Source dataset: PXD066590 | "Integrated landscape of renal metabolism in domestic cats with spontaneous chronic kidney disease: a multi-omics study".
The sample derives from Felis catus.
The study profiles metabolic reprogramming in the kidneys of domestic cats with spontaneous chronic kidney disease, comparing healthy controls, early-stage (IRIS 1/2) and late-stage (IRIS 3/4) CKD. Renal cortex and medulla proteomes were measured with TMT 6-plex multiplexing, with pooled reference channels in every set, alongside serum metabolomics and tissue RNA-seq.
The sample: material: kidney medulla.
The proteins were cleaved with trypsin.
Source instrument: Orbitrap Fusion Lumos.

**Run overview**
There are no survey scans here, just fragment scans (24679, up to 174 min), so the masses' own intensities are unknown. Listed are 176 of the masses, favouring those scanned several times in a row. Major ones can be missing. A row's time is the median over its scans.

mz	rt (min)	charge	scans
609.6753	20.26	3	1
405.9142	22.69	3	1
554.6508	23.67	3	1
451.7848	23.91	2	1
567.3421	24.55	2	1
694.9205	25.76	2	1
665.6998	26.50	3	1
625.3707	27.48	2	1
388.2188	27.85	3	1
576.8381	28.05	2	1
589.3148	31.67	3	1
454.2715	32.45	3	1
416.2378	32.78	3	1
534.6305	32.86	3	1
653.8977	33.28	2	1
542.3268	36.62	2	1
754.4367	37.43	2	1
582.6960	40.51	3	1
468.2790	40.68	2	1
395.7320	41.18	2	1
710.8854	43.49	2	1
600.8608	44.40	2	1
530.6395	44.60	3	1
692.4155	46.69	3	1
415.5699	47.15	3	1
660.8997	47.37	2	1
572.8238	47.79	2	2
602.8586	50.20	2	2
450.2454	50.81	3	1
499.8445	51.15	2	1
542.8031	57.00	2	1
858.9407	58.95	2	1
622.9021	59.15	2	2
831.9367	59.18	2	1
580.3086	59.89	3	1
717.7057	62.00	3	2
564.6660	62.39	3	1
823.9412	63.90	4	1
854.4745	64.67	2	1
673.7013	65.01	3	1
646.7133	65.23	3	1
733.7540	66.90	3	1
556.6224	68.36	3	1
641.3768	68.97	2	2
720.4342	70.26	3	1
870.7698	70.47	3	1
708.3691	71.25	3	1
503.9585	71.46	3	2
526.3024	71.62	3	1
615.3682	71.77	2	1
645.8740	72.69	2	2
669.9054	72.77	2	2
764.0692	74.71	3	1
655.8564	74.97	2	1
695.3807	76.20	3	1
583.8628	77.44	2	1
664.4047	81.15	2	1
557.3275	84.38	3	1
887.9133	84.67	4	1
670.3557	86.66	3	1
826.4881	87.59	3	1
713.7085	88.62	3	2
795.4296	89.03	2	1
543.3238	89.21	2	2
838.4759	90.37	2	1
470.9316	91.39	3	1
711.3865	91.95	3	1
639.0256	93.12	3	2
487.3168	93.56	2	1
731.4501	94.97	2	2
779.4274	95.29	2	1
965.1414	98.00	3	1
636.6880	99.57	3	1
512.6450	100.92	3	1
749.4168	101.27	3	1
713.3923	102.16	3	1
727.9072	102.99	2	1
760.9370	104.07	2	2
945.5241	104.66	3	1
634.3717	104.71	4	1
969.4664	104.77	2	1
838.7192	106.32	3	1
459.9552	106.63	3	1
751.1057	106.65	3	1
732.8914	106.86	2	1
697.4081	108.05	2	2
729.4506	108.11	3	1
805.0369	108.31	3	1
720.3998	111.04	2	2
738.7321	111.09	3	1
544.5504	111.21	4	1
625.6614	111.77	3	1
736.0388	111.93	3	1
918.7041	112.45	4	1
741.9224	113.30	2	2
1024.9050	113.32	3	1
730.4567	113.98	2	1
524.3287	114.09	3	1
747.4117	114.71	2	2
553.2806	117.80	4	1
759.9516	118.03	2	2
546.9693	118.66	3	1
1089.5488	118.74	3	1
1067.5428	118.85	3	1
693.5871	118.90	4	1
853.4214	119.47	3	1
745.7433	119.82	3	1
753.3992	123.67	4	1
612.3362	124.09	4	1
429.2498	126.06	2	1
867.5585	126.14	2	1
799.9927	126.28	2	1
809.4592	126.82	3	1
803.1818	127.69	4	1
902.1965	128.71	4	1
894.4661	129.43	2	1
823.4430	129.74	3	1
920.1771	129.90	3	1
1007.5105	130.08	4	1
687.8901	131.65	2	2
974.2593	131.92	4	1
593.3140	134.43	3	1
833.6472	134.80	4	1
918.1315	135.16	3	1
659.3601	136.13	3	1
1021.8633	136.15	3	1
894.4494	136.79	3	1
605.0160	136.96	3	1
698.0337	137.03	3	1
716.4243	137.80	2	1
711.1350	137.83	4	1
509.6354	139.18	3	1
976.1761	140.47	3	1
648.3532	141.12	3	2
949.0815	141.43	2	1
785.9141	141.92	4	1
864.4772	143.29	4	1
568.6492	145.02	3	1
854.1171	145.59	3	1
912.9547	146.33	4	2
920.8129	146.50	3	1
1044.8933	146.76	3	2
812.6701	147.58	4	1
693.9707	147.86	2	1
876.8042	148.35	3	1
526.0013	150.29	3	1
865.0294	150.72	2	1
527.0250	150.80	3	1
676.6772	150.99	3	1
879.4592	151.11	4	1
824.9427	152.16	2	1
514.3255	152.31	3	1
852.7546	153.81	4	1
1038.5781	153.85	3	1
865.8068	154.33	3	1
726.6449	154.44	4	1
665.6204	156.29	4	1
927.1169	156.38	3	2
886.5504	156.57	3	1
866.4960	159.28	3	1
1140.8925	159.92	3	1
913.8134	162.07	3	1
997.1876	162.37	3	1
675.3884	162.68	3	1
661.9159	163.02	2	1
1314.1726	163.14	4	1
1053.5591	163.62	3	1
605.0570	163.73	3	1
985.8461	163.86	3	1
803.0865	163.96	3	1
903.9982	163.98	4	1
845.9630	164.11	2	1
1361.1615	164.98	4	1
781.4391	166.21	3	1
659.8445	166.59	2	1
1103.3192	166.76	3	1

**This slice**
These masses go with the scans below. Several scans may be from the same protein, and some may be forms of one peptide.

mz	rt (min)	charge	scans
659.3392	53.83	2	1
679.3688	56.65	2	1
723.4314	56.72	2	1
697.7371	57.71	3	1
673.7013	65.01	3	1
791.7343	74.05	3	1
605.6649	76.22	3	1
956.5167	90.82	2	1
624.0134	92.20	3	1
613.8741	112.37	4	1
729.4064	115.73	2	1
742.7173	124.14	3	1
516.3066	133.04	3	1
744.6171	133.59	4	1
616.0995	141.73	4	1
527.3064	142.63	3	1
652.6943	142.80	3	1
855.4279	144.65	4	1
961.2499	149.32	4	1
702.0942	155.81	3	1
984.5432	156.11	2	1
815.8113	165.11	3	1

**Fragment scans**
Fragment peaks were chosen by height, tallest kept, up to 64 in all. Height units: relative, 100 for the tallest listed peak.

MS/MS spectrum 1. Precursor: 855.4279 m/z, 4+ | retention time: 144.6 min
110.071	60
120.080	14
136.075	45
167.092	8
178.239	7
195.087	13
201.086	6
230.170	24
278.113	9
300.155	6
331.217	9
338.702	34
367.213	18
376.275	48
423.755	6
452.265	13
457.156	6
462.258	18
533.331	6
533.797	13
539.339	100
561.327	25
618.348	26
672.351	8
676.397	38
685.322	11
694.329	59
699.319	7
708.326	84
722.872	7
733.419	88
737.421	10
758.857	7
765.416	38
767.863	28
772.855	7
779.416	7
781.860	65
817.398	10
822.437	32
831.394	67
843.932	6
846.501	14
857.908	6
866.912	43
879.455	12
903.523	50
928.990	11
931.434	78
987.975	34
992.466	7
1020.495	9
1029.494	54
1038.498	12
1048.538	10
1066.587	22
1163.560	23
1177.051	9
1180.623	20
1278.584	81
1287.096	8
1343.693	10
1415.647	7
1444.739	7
Interpreted peaks: [(376.275, "y1 +K[TMT6plex]"), (539.339, "y2 +Y"), (676.397, "y3 +H"), (338.702, "y3++"), (733.419, "y4 +G"), (367.213, "y4++"), (846.501, "y5 +I"), (423.755, "y5++"), (903.523, "y6 +G"), (452.265, "y6++"), (1066.587, "y7 +Y"), (533.797, "y7++"), (1180.623, "y8 +N"), (1343.693, "y9 +Y"), (672.351, "y9++"), (1444.739, "y10 +T"), (722.872, "y10++"), (779.416, "y11++ +L"), (843.932, "y12++ +E"), (879.455, "y13++ +A"), (928.990, "y14++ +V"), (331.217, "b1 +[TMT6plex]-T"), (462.258, "b2 +M"), (561.327, "b3 +V"), (618.348, "b4 +G"), (765.416, "b5 +F"), (822.437, "b6 +G"), (1048.538, "b8 +PE"), (1163.560, "b9 +D"), (1278.584, "b10 +D"), (1415.647, "b11 +H"), (708.326, "b11++"), (781.860, "b12++ +F"), (831.394, "b13++ +V"), (866.912, "b14++ +A"), (931.434, "b15++ +E"), (987.975, "b16++ +L"), (1038.498, "b17++ +T"), (1177.051, "b19++ +YN"), (1287.096, "b21++ +YG"), (699.319, "b11-H2O++"), (772.855, "b12-H2O++"), (857.908, "b14-H2O++"), (1029.494, "b17-H2O++"), (533.331, "a3"), (737.421, "a5"), (167.092, "int. GH-CO"), (195.087, "int. GH"), (201.086, "int. AE"), (278.113, "int. YN"), (300.155, "int. VAE"), (457.156, "int. PEDD"), (110.071, "imm. H"), (120.080, "imm. F"), (136.075, "imm. Y"), (230.170, "intact tag")]
Call: [TMT6plex]-TMVGFGPEDDHFVAELTYNYGIGHYK[TMT6plex] [very strong]

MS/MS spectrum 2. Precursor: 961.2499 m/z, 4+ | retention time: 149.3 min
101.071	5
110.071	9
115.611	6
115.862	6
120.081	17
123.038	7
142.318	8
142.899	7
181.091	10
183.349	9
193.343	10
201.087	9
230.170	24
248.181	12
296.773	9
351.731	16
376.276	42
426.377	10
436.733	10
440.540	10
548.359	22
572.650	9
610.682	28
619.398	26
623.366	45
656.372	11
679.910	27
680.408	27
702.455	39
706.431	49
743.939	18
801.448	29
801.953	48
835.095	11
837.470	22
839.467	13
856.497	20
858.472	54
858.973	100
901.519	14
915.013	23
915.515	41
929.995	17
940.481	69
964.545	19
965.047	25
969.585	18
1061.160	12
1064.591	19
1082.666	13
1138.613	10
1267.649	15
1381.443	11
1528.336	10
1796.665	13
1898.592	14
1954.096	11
Interpreted peaks: [(376.276, "y1 +K[TMT6plex]"), (548.359, "y3 +TA"), (619.398, "y4 +A"), (706.431, "y5 +S"), (837.470, "y6 +M"), (702.455, "b2 +[TMT6plex]-K[TMT6plex]D"), (351.731, "b2++"), (623.366, "b7++"), (679.910, "b8++ +L"), (743.939, "b9++ +Q"), (801.448, "b10++ +D"), (858.472, "b11++ +N"), (915.013, "b12++ +I"), (964.545, "b13++ +V"), (1064.591, "b15++ +AE"), (101.071, "imm. Q"), (120.081, "imm. F"), (230.170, "intact tag"), (680.408, "b8++ M+1"), (801.953, "b10++ M+1"), (858.973, "b11++ M+1"), (915.515, "b12++ M+1"), (965.047, "b13++ M+1")]
Call: [TMT6plex]-K[TMT6plex]DPEGLFLQDNIVAEFSVDEN[Deamidated]GQMSATAK[TMT6plex] [strong]

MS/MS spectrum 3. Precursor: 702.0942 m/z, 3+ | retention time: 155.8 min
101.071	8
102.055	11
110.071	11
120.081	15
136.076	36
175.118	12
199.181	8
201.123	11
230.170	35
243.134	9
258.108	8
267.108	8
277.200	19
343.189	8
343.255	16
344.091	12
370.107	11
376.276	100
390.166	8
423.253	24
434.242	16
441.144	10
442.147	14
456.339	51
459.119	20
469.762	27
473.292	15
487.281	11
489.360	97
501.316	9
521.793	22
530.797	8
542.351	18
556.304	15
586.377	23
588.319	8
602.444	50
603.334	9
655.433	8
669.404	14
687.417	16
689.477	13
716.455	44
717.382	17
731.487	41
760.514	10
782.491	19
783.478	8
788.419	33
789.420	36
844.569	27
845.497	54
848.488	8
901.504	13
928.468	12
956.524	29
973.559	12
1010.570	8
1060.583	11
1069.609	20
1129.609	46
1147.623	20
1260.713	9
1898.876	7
Interpreted peaks: [(376.276, "y1 +K[TMT6plex]"), (489.360, "y2 +I"), (602.444, "y3 +L"), (731.487, "y4 +E"), (844.569, "y5 +L"), (343.255, "b1 +[TMT6plex]-L"), (456.339, "b2 +L"), (716.455, "b4 +PY"), (845.497, "b5 +E"), (973.559, "b6 +Q"), (1060.583, "b7 +S"), (1147.623, "b8 +S"), (1260.713, "b9 +L"), (956.524, "b6-NH3"), (1129.609, "b8-H2O"), (201.123, "int. SL"), (243.134, "int. LE"), (258.108, "int. EQ"), (390.166, "int. PYE"), (101.071, "imm. Q"), (102.055, "imm. E"), (136.076, "imm. Y"), (230.170, "intact tag")]
Call: [TMT6plex]-LLPYEQSSLLELIK[TMT6plex] [very strong]

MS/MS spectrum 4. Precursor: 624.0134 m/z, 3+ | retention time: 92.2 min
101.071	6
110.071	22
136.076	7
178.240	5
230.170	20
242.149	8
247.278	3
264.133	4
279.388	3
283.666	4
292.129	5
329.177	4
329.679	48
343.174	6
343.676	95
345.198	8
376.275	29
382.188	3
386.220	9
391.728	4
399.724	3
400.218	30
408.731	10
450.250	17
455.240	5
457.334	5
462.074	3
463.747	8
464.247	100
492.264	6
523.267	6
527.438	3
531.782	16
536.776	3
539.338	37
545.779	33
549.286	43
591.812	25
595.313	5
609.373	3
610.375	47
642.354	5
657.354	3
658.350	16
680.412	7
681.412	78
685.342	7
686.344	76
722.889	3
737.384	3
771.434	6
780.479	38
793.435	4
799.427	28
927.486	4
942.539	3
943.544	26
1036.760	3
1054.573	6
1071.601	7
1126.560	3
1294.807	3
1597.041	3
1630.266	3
Interpreted peaks: [(376.275, "y1 +K[TMT6plex]"), (539.338, "y2 +Y"), (610.375, "y3 +A"), (681.412, "y4 +A"), (780.479, "y5 +V"), (943.544, "y6 +Y"), (1071.601, "y7 +Q"), (345.198, "b1 +[TMT6plex]-D"), (492.264, "b2 +F"), (549.286, "b3 +G"), (686.344, "b4 +H"), (343.676, "b4++"), (799.427, "b5 +I"), (400.218, "b5++"), (927.486, "b6 +Q"), (464.247, "b6++"), (545.779, "b7++ +Y"), (595.313, "b8++ +V"), (1054.573, "y7-NH3"), (455.240, "b6-H2O++"), (536.776, "b7-H2O++"), (658.350, "a4"), (771.434, "a5"), (242.149, "int. IQ"), (264.133, "int. QY-CO"), (292.129, "int. QY"), (101.071, "imm. Q"), (110.071, "imm. H"), (136.076, "imm. Y"), (230.170, "intact tag")]
Call: [TMT6plex]-DFGHIQYVAAYK[TMT6plex] [very strong]

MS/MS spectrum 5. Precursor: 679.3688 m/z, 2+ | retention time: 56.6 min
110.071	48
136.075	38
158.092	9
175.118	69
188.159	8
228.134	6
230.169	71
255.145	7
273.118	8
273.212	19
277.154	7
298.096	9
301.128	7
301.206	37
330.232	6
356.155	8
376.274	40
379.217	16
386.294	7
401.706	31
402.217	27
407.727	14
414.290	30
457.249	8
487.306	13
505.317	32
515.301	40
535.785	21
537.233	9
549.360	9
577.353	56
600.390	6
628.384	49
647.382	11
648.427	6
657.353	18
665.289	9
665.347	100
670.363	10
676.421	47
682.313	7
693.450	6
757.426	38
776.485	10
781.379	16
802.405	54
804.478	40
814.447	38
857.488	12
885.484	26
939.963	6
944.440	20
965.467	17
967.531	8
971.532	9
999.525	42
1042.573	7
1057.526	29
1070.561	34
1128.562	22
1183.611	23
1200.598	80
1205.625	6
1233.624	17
Interpreted peaks: nothing assigned
Call: no reliable match
Some peaks fit a peptide that may have been co-isolated: [TMT6plex]-GDLLEGANAYHC[Carbamidomethyl]EK[TMT6plex] (3+, m/z 679.01): y1 376.274, b2 402.217, y2 505.317, b3 515.301, b4 628.384, y3 665.347, b5 757.426, y4 802.405, b6 814.447, b7 885.484, y5 965.467, b8 999.525, b9 1070.561, b10 1233.624

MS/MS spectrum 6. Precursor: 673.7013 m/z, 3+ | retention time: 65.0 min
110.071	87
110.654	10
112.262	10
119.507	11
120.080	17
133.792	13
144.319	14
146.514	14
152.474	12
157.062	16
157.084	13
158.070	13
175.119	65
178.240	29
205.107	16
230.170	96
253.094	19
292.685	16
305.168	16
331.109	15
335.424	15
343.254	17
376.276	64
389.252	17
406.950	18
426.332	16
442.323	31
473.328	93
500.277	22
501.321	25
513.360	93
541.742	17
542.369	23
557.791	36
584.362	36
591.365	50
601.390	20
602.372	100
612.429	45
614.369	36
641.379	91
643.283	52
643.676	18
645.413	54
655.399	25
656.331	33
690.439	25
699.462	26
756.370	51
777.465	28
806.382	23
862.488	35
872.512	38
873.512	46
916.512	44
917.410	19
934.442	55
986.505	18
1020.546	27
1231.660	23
Interpreted peaks: [(376.276, "y1 +K[TMT6plex]"), (591.365, "y3 +SQ"), (690.439, "y4 +V"), (777.465, "y5 +S"), (1020.546, "y7 +DQ"), (343.254, "b1 +[TMT6plex]-L"), (442.323, "b2 +V"), (614.369, "b4 +GD"), (862.488, "b6 +FT"), (500.277, "b7++ +H"), (557.791, "b8++ +D"), (656.331, "b10-H2O++"), (110.071, "imm. H"), (120.080, "imm. F"), (230.170, "intact tag")]
Call: [TMT6plex]-LVGDFTHDQSVSQK[TMT6plex] [very strong]

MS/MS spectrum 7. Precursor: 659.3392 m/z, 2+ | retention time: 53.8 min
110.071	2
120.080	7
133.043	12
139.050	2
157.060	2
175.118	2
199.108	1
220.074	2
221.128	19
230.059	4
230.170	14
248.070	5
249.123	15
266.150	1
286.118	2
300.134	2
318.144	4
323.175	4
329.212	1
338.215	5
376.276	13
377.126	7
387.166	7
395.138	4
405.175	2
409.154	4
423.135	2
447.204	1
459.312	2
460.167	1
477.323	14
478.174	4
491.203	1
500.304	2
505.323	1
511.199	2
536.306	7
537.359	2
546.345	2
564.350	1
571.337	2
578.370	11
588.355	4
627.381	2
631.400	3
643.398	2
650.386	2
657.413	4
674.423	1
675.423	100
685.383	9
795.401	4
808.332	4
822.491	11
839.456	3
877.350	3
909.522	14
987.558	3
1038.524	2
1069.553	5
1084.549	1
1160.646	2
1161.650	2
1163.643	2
Interpreted peaks: nothing assigned
Call: unassigned

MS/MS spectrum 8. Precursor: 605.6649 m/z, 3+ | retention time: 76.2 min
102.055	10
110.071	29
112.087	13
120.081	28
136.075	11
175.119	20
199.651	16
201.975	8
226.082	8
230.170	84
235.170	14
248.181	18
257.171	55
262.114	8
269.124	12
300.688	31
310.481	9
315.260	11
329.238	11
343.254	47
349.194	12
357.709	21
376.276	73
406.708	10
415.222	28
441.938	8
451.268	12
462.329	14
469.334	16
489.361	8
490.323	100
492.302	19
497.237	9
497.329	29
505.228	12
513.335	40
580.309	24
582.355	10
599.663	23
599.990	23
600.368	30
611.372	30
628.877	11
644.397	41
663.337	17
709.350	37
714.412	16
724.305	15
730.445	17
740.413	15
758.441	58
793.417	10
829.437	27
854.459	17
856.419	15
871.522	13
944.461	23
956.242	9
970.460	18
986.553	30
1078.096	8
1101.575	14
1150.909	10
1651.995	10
Interpreted peaks: [(376.276, "y1 +K[TMT6plex]"), (513.335, "y2 +H"), (257.171, "y2++"), (600.368, "y3 +S"), (300.688, "y3++"), (714.412, "y4 +N"), (357.709, "y4++"), (829.437, "y5 +N[Deamidated]"), (415.222, "y5++"), (944.461, "y6 +D"), (663.337, "y10++"), (343.254, "b1 +[TMT6plex]-I"), (490.323, "b2 +F"), (644.397, "b4 +PG"), (758.441, "b5 +N"), (871.522, "b6 +L"), (986.553, "b7 +D"), (1101.575, "b8 +N[Deamidated]"), (582.355, "y3-H2O"), (349.194, "y4-NH3++"), (406.708, "y5-NH3++"), (315.260, "a1"), (462.329, "a2"), (730.445, "a5"), (599.663, "precursor-H2O+++"), (599.990, "precursor-NH3+++"), (269.124, "int. PGN"), (497.237, "int. PGNLD"), (110.071, "imm. H"), (120.081, "imm. F"), (230.170, "intact tag")]
Call: [TMT6plex]-IFPGNLDN[Deamidated]NSHK[TMT6plex] [very strong]

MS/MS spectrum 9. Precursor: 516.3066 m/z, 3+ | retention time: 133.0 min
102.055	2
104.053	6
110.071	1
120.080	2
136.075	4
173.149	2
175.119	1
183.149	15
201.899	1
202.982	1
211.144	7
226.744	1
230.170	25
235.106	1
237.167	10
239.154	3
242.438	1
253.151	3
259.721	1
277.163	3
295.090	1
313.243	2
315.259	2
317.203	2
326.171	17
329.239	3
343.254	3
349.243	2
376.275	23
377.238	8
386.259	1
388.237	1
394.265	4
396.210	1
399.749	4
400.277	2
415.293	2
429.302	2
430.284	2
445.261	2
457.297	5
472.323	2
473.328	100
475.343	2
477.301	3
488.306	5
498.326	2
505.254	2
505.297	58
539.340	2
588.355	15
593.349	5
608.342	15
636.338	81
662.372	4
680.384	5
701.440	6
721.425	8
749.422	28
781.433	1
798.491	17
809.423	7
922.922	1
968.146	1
Interpreted peaks: [(376.275, "y1 +K[TMT6plex]"), (473.328, "y2 +P"), (237.167, "y2++"), (588.355, "y3 +D"), (701.440, "y4 +L"), (798.491, "y5 +P"), (399.749, "y5++"), (377.238, "b1 +[TMT6plex]-F"), (505.297, "b2 +Q"), (636.338, "b3 +M"), (749.422, "b4 +I"), (349.243, "a1"), (477.301, "a2"), (608.342, "a3"), (721.425, "a4"), (183.149, "int. IP-CO"), (211.144, "int. IP"), (326.171, "int. PLD"), (104.053, "imm. M"), (120.080, "imm. F"), (230.170, "intact tag")]
Call: [TMT6plex]-FQMIPLDPK[TMT6plex] [very strong]

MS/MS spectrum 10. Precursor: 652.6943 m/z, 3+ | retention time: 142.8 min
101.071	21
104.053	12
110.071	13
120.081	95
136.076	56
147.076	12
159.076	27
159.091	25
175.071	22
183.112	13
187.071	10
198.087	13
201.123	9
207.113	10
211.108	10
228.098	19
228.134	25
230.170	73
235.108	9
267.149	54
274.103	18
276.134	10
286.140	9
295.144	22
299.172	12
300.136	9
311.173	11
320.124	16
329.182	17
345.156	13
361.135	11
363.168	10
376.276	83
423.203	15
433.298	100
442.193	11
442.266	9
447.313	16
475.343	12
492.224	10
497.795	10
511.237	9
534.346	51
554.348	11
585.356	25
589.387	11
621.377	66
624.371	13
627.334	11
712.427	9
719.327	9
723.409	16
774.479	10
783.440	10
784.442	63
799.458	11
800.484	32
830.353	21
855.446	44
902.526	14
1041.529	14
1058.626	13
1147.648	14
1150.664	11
Interpreted peaks: [(376.276, "y1 +K[TMT6plex]"), (433.298, "y2 +G"), (534.346, "y3 +T"), (621.377, "y4 +S"), (784.442, "y5 +Y"), (228.134, "b2 +LN"), (329.182, "b3 +T"), (442.266, "b4 +I"), (211.108, "b2-NH3"), (311.173, "b3-H2O"), (723.409, "b7-NH3"), (299.172, "int. LNA"), (104.053, "imm. M"), (136.076, "imm. Y"), (230.170, "intact tag")]
Call: LNTILNAMSTIYSTGK[TMT6plex] [very strong]

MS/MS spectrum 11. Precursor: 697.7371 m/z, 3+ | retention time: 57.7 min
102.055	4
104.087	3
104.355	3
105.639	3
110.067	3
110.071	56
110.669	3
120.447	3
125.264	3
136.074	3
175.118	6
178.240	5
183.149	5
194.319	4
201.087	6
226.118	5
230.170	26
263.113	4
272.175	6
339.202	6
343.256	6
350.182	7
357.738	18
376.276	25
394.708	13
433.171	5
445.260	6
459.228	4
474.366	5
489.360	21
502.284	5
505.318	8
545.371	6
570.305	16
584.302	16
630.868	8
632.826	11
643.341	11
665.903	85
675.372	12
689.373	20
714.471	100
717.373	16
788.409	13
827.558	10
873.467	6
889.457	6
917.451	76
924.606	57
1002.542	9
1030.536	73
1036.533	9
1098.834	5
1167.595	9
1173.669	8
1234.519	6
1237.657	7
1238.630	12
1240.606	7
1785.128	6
Interpreted peaks: [(376.276, "y1 +K[TMT6plex]"), (489.360, "y2 +L"), (714.471, "y4 +PQ"), (357.738, "y4++"), (827.558, "y5 +L"), (924.606, "y6 +P"), (445.260, "b2 +[TMT6plex]-SQ"), (502.284, "b3 +G"), (717.373, "b5 +SQ"), (788.409, "b6 +A"), (917.451, "b7 +E"), (1030.536, "b8 +L"), (1167.595, "b9 +H"), (584.302, "b9++"), (632.826, "b10++ +P"), (689.373, "b11++ +L"), (889.457, "a7"), (1002.542, "a8"), (201.087, "int. AE"), (226.118, "int. PQ"), (339.202, "int. LPQ"), (102.055, "imm. E"), (110.071, "imm. H"), (230.170, "intact tag")]
Call: [TMT6plex]-SQGSQAELHPLPQLK[TMT6plex] [very strong]

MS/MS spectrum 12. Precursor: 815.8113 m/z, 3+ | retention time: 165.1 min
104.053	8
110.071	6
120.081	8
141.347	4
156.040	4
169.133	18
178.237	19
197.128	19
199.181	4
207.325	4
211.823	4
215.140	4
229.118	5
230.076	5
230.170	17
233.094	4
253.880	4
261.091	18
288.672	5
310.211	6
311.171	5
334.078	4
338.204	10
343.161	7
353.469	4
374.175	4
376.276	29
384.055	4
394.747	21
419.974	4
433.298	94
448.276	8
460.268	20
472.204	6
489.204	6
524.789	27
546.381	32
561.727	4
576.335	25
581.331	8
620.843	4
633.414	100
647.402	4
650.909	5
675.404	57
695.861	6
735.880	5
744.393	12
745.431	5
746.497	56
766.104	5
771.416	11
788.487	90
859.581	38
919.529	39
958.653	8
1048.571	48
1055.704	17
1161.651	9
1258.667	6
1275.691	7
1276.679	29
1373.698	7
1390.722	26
Interpreted peaks: [(376.276, "y1 +K[TMT6plex]"), (433.298, "y2 +G"), (546.381, "y3 +L"), (633.414, "y4 +S"), (746.497, "y5 +I"), (859.581, "y6 +L"), (958.653, "y7 +V"), (1055.704, "y8 +P"), (448.276, "b2 +[TMT6plex]-AF"), (576.335, "b3 +Q"), (675.404, "b4 +V"), (788.487, "b5 +L"), (919.529, "b6 +M"), (1048.571, "b7 +E"), (1161.651, "b8 +L"), (1276.679, "b9 +D"), (1390.722, "b10 +N"), (1258.667, "b9-H2O"), (1373.698, "b10-NH3"), (169.133, "int. PV-CO"), (197.128, "int. PV"), (229.118, "int. LD"), (230.076, "int. DN"), (233.094, "int. ME-CO"), (261.091, "int. ME"), (310.211, "int. PVL"), (311.171, "int. NPV"), (343.161, "int. LDN"), (374.175, "int. LME"), (472.204, "int. ELDN"), (489.204, "int. MELD"), (104.053, "imm. M"), (120.081, "imm. F"), (230.170, "intact tag")]
Call: [TMT6plex]-AFQVLMELDNPVLISLGK[TMT6plex] [very strong]

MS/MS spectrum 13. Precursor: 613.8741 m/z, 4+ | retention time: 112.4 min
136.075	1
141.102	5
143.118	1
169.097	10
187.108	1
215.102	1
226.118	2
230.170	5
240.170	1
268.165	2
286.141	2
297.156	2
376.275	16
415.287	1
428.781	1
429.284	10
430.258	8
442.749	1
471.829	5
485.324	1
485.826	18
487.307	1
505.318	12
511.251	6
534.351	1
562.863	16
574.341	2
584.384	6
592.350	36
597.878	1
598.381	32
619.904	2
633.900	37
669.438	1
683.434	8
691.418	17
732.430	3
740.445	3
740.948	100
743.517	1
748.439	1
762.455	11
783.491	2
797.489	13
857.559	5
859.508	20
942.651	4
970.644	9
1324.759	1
Interpreted peaks: [(376.275, "y1 +K[TMT6plex]"), (505.318, "y2 +E"), (592.350, "y3 +S"), (691.418, "y4 +V"), (762.455, "y5 +A"), (859.508, "y6 +P"), (430.258, "y6++"), (743.517, "b3 +[TMT6plex]-K[TMT6plex]GV"), (857.559, "b4 +N"), (429.284, "b4++"), (970.644, "b5 +L"), (485.826, "b5++"), (534.351, "b6++ +P"), (562.863, "b7++ +G"), (598.381, "b8++ +A"), (633.900, "b9++ +A"), (683.434, "b10++ +V"), (740.948, "b11++ +D"), (797.489, "b12++ +L"), (487.307, "y2-H2O"), (574.341, "y3-H2O"), (732.430, "b11-NH3++"), (942.651, "a5"), (141.102, "int. PA-CO"), (169.097, "int. PA"), (187.108, "int. VS"), (215.102, "int. VD"), (226.118, "int. PGA"), (268.165, "int. LPG"), (286.141, "int. AVD"), (297.156, "int. PGAA"), (511.251, "int. PGAAVD"), (230.170, "intact tag")]
Call: [TMT6plex]-K[TMT6plex]GVNLPGAAVDLPAVSEK[TMT6plex] [very strong]

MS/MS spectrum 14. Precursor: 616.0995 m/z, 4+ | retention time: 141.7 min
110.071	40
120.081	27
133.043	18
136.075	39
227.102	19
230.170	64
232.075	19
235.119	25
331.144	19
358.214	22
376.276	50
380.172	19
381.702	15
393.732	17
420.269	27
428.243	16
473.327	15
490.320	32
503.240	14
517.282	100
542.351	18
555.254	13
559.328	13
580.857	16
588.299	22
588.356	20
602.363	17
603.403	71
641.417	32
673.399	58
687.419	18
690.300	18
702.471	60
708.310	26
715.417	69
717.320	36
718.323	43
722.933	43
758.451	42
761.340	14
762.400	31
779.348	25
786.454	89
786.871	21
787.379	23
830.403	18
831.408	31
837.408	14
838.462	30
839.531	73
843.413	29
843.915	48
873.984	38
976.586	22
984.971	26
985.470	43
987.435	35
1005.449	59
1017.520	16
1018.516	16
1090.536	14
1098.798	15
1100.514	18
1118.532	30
Interpreted peaks: [(376.276, "y1 +K[TMT6plex]"), (490.320, "y2 +N"), (603.403, "y3 +L"), (702.471, "y4 +V"), (839.531, "y5 +H"), (420.269, "y5++"), (976.586, "y6 +H"), (580.857, "y8++ +LA"), (673.399, "y10++ +NA"), (722.933, "y11++ +V"), (758.451, "y12++ +A"), (838.462, "y13++ +C[Carbamidomethyl]"), (873.984, "y14++ +A"), (517.282, "b3 +[TMT6plex]-GTE"), (715.417, "b5 +VV"), (786.454, "b6 +A"), (1017.520, "b8 +C[Carbamidomethyl]A"), (687.419, "a5"), (232.075, "int. AC[Carbamidomethyl]"), (331.144, "int. VAC[Carbamidomethyl]"), (110.071, "imm. H"), (133.043, "imm. C(cam)"), (230.170, "intact tag"), (1018.516, "b8 M+1")]
Call: [TMT6plex]-GTEVVAC[Carbamidomethyl]AVNALAHHVLNK[TMT6plex] [very strong]

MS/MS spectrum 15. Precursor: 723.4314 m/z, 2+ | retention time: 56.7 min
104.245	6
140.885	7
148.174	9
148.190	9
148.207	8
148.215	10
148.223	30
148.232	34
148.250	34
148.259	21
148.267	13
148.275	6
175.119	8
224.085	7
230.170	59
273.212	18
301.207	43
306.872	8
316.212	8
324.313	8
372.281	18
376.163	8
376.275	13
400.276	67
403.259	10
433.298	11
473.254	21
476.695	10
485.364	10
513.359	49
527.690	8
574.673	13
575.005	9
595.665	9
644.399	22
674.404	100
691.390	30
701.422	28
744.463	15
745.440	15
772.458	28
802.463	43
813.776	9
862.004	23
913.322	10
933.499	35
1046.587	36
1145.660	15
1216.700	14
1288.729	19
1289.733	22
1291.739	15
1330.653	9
Interpreted peaks: [(376.275, "y1 +K[TMT6plex]"), (433.298, "y2 +G"), (674.404, "y5 +PGS"), (745.440, "y6 +A"), (802.463, "y7 +G"), (933.499, "y8 +M"), (1046.587, "y9 +I"), (1145.660, "y10 +V"), (301.207, "b1 +[TMT6plex]-A"), (400.276, "b2 +V"), (513.359, "b3 +I"), (644.399, "b4 +M"), (701.422, "b5 +G"), (772.458, "b6 +A"), (273.212, "a1"), (372.281, "a2"), (485.364, "a3"), (744.463, "a6"), (230.170, "intact tag")]
Call: [TMT6plex]-AVIMGAPGSGK[TMT6plex] [very strong]

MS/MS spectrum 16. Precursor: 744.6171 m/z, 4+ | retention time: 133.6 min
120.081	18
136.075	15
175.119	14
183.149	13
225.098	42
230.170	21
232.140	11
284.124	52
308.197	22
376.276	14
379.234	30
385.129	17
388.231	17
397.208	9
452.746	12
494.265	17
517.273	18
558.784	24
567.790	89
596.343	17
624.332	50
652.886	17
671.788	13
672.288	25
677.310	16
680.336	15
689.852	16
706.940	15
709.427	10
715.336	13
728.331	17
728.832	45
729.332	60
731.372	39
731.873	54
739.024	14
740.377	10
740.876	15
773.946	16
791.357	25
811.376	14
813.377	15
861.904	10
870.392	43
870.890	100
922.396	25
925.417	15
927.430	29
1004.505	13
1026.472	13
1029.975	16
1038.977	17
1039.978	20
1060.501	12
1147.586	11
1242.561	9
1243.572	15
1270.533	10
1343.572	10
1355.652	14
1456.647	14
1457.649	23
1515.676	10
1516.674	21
Interpreted peaks: [(175.119, "y1 +R"), (232.140, "y2 +G"), (388.231, "y4 +GV"), (517.273, "y5 +E"), (680.336, "y6 +Y"), (811.376, "y7 +M"), (925.417, "y8 +N"), (1026.472, "y9 +T"), (1270.533, "y11 +DE"), (452.746, "b6++"), (567.790, "b8++ +TE"), (624.332, "b9++ +I"), (689.852, "b10++ +M"), (740.377, "b11++ +T"), (494.265, "b7-H2O++"), (558.784, "b8-H2O++"), (731.372, "b11-H2O++"), (136.075, "imm. Y"), (230.170, "intact tag"), (731.873, "b11-H2O++ M+1"), (740.876, "b11++ M+1")]
Call: [TMT6plex]-HAHLTDTEIMTLIDETNMYEGVGR [very strong]

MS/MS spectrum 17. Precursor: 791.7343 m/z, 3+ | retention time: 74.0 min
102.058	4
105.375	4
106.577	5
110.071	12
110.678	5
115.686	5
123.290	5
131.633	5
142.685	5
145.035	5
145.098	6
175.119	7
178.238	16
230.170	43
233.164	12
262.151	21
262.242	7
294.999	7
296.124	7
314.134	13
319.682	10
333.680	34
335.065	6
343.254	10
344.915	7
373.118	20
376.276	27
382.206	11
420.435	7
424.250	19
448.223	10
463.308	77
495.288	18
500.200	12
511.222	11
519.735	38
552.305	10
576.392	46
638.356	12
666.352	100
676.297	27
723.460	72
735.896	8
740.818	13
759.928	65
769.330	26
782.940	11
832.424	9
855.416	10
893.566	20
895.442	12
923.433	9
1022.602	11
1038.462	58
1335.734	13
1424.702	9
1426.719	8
Interpreted peaks: [(376.276, "y1 +K[TMT6plex]"), (463.308, "y2 +S"), (576.392, "y3 +I"), (723.460, "y4 +F"), (893.566, "y6 +GI"), (1022.602, "y7 +E"), (1335.734, "y10 +PTD"), (424.250, "b2 +[TMT6plex]-GH"), (495.288, "b3 +A"), (552.305, "b4 +G"), (666.352, "b5 +N"), (333.680, "b5++"), (382.206, "b6++ +P"), (923.433, "b7 +C[Carbamidomethyl]"), (1038.462, "b8 +D"), (519.735, "b8++"), (676.297, "b11++ +PTD"), (740.818, "b12++ +E"), (769.330, "b13++ +G"), (511.222, "b8-NH3++"), (638.356, "a5"), (895.442, "a7"), (296.124, "int. DPT-H2O"), (314.134, "int. DPT"), (373.118, "int. PC[Carbamidomethyl]D"), (500.200, "int. PTDEG"), (110.071, "imm. H"), (230.170, "intact tag")]
Call: [TMT6plex]-GHAGNPC[Carbamidomethyl]DPTDEGIFISK[TMT6plex] [very strong]

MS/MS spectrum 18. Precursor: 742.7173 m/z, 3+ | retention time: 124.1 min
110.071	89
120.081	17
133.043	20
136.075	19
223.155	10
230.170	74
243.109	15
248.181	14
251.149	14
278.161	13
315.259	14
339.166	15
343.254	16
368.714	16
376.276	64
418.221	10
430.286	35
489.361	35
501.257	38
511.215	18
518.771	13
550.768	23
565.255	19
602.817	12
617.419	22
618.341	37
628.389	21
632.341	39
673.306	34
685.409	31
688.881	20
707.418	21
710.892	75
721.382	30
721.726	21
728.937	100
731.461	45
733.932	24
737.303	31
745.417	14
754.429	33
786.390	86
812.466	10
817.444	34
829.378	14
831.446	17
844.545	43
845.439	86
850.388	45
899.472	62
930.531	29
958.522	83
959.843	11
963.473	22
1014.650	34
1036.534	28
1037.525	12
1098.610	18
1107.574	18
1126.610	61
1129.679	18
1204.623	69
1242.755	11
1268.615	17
Interpreted peaks: [(418.221, "y3 +WGR"), (565.255, "y4 +M[Oxidation]"), (737.303, "y6 +GD"), (850.388, "y7 +L"), (963.473, "y8 +L"), (550.768, "y9++ +H"), (1268.615, "y11 +PA"), (343.254, "b1 +[TMT6plex]-I"), (430.286, "b2 +S"), (628.389, "b4 +PT"), (685.409, "b5 +G"), (845.439, "b6 +C[Carbamidomethyl]"), (958.522, "b7 +L"), (1126.610, "b9 +PA"), (632.341, "b10++ +H"), (688.881, "b11++ +L"), (745.417, "b12++ +L"), (831.446, "b14++ +GD"), (501.257, "y4-CH4SO"), (673.306, "y6-CH4SO"), (786.390, "y7-CH4SO"), (899.472, "y8-CH4SO"), (1036.534, "y9-CH4SO"), (518.771, "y9-CH4SO++"), (1107.574, "y10-CH4SO"), (1204.623, "y11-CH4SO"), (315.259, "a1"), (817.444, "a6"), (930.531, "a7"), (1098.610, "a9"), (721.382, "precursor-CH4SO+++"), (110.071, "imm. H"), (133.043, "imm. C(cam)"), (230.170, "intact tag")]
Call: [TMT6plex]-ISPTGC[Carbamidomethyl]LPAHLLGDM[Oxidation]WGR [very strong]

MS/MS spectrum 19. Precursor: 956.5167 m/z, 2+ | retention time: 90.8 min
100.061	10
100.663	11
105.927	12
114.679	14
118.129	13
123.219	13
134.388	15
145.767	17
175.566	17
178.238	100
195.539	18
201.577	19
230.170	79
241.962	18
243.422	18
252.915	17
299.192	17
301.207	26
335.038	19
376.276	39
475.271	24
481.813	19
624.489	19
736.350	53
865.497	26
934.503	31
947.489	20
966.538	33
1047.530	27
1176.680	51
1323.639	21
Interpreted peaks: [(376.276, "y1 +K[TMT6plex]"), (865.497, "y5"), (966.538, "y6 +T"), (1176.680, "y8 +PL"), (301.207, "b1 +[TMT6plex]-A"), (475.271, "b3 +SS"), (736.350, "b5 +TC[Carbamidomethyl]"), (1047.530, "b8 +PLT"), (1323.639, "b10 +FE"), (230.170, "intact tag")]
Call: [TMT6plex]-ASSTC[Carbamidomethyl]PLTFENVK[TMT6plex] [very strong]

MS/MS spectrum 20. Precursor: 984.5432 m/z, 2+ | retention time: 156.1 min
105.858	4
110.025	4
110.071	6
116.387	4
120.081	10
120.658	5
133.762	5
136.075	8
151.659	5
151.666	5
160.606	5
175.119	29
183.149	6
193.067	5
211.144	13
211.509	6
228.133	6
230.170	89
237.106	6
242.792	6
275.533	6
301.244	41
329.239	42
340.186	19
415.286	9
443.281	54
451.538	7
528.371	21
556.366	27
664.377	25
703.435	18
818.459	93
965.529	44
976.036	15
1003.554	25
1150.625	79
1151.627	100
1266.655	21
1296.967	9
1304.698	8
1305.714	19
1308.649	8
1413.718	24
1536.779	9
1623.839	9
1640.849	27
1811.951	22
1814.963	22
Interpreted peaks: [(175.119, "y1 +R"), (664.377, "y5"), (1003.554, "y8 +PLE"), (1150.625, "y9 +F"), (329.239, "b1 +[TMT6plex]-V"), (443.281, "b2 +N"), (556.366, "b3 +L"), (703.435, "b4 +F"), (818.459, "b5 +D"), (965.529, "b6 +F"), (1304.698, "b9 +PLE"), (301.244, "a1"), (415.286, "a2"), (528.371, "a3"), (976.036, "precursor-NH3++"), (183.149, "int. PL-CO"), (211.144, "int. PL"), (228.133, "int. NL"), (340.186, "int. PLE"), (120.081, "imm. F"), (136.075, "imm. Y"), (230.170, "intact tag"), (1151.627, "y9 M+1")]
Call: [TMT6plex]-VNLFDFPLEVQYVR [very strong]

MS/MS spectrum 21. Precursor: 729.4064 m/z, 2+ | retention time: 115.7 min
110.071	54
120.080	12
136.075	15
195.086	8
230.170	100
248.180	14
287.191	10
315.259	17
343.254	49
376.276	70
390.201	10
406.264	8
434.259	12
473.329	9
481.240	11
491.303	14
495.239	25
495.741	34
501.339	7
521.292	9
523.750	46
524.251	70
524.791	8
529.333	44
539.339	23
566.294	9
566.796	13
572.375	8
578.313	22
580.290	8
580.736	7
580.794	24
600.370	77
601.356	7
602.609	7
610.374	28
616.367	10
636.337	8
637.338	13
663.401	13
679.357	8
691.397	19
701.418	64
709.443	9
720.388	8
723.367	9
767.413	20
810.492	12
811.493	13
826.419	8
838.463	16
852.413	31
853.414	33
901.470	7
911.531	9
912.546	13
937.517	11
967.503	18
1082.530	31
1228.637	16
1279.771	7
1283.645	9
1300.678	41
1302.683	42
Interpreted peaks: [(376.276, "y1 +K[TMT6plex]"), (491.303, "y2 +D"), (767.413, "y4 +FE"), (937.517, "y6 +GI"), (287.191, "b1 +[TMT6plex]-G"), (434.259, "b2 +F"), (521.292, "b3 +S"), (578.313, "b4 +G"), (691.397, "b5 +I"), (838.463, "b6 +F"), (967.503, "b7 +E"), (1082.530, "b8 +D"), (406.264, "a2"), (663.401, "a5"), (390.201, "int. IFE"), (120.080, "imm. F"), (230.170, "intact tag")]
Call: [TMT6plex]-GFSGIFEDK[TMT6plex] [very strong]

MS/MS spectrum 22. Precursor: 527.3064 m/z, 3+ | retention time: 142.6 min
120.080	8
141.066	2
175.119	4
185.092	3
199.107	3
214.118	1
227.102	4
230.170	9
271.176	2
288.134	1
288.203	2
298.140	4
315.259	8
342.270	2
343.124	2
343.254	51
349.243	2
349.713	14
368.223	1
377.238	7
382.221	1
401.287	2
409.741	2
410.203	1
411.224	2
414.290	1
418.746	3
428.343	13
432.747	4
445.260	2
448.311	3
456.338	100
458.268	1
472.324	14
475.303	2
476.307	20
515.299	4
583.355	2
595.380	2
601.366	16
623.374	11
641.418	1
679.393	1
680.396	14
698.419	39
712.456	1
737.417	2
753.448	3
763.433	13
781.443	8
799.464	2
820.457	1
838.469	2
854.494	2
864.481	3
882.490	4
Interpreted peaks: [(175.119, "y1 +R"), (288.203, "y2 +L"), (401.287, "y3 +I"), (472.324, "y4 +A"), (601.366, "y5 +E"), (698.419, "y6 +P"), (349.713, "y6++"), (799.464, "y7 +T"), (377.238, "b1 +[TMT6plex]-F"), (476.307, "b2 +V"), (623.374, "b3 +F"), (680.396, "b4 +G"), (781.443, "b5 +T"), (882.490, "b6 +T"), (271.176, "y2-NH3"), (583.355, "y5-H2O"), (763.433, "b5-H2O"), (864.481, "b6-H2O"), (349.243, "a1"), (448.311, "a2"), (595.380, "a3"), (753.448, "a5"), (854.494, "a6"), (199.107, "int. TP"), (227.102, "int. PE"), (298.140, "int. PEA"), (411.224, "int. PEAI"), (120.080, "imm. F"), (230.170, "intact tag")]
Call: [TMT6plex]-FVFGTTPEAILR [very strong]

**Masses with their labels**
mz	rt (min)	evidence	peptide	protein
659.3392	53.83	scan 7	unknown	-
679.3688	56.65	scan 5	unknown	-
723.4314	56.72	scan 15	[TMT6plex]-AVIMGAPGSGK[TMT6plex]	AK3
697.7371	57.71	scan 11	[TMT6plex]-SQGSQAELHPLPQLK[TMT6plex]	PPP2R5A
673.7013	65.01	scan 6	[TMT6plex]-LVGDFTHDQSVSQK[TMT6plex]	NUP205
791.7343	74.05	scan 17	[TMT6plex]-GHAGNPC[Carbamidomethyl]DPTDEGIFISK[TMT6plex]	SCRIB
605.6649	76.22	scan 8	[TMT6plex]-IFPGNLDN[Deamidated]NSHK[TMT6plex]	MFGE8
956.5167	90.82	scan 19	[TMT6plex]-ASSTC[Carbamidomethyl]PLTFENVK[TMT6plex]	ACADSB
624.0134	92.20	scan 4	[TMT6plex]-DFGHIQYVAAYK[TMT6plex]	MFGE8
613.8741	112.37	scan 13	[TMT6plex]-K[TMT6plex]GVNLPGAAVDLPAVSEK[TMT6plex]	PKM
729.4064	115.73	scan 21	[TMT6plex]-GFSGIFEDK[TMT6plex]	PDGFRB
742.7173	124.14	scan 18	[TMT6plex]-ISPTGC[Carbamidomethyl]LPAHLLGDM[Oxidation]WGR	ACE2
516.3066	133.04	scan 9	[TMT6plex]-FQMIPLDPK[TMT6plex]	THBS1
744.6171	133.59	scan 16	[TMT6plex]-HAHLTDTEIMTLIDETNMYEGVGR	PFDN1
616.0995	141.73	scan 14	[TMT6plex]-GTEVVAC[Carbamidomethyl]AVNALAHHVLNK[TMT6plex]	ENOSF1
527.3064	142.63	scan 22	[TMT6plex]-FVFGTTPEAILR	THBS1
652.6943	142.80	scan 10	LNTILNAMSTIYSTGK[TMT6plex]	ACE2
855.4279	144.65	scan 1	[TMT6plex]-TMVGFGPEDDHFVAELTYNYGIGHYK[TMT6plex]	CALB2
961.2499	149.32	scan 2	[TMT6plex]-K[TMT6plex]DPEGLFLQDNIVAEFSVDEN[Deamidated]GQMSATAK[TMT6plex]	RBP4
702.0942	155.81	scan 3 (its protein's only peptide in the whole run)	[TMT6plex]-LLPYEQSSLLELIK[TMT6plex]	WASHC4 (rests on one peptide)
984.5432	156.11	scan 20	[TMT6plex]-VNLFDFPLEVQYVR	MFGE8
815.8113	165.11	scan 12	[TMT6plex]-AFQVLMELDNPVLISLGK[TMT6plex]	LHPP

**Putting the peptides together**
- Scans 4, 8 and 20: 3 peptides of Milk fat globule EGF and factor V/VIII domain containing (MFGE8, A0ABI7YUF9). These scans cover residues 228-241, 344-355 and 378-389 of its 422 residues.
- Scans 9 and 22: 2 peptides of Thrombospondin 1 (THBS1, A0ABI7YQD1). These scans cover residues 217-228 and 960-968 of its 1170 residues.
- Scans 10 and 18: 2 peptides of Angiotensin-converting enzyme 2 (ACE2, Q56H28). These scans cover residues 116-131 and 256-273 of its 805 residues.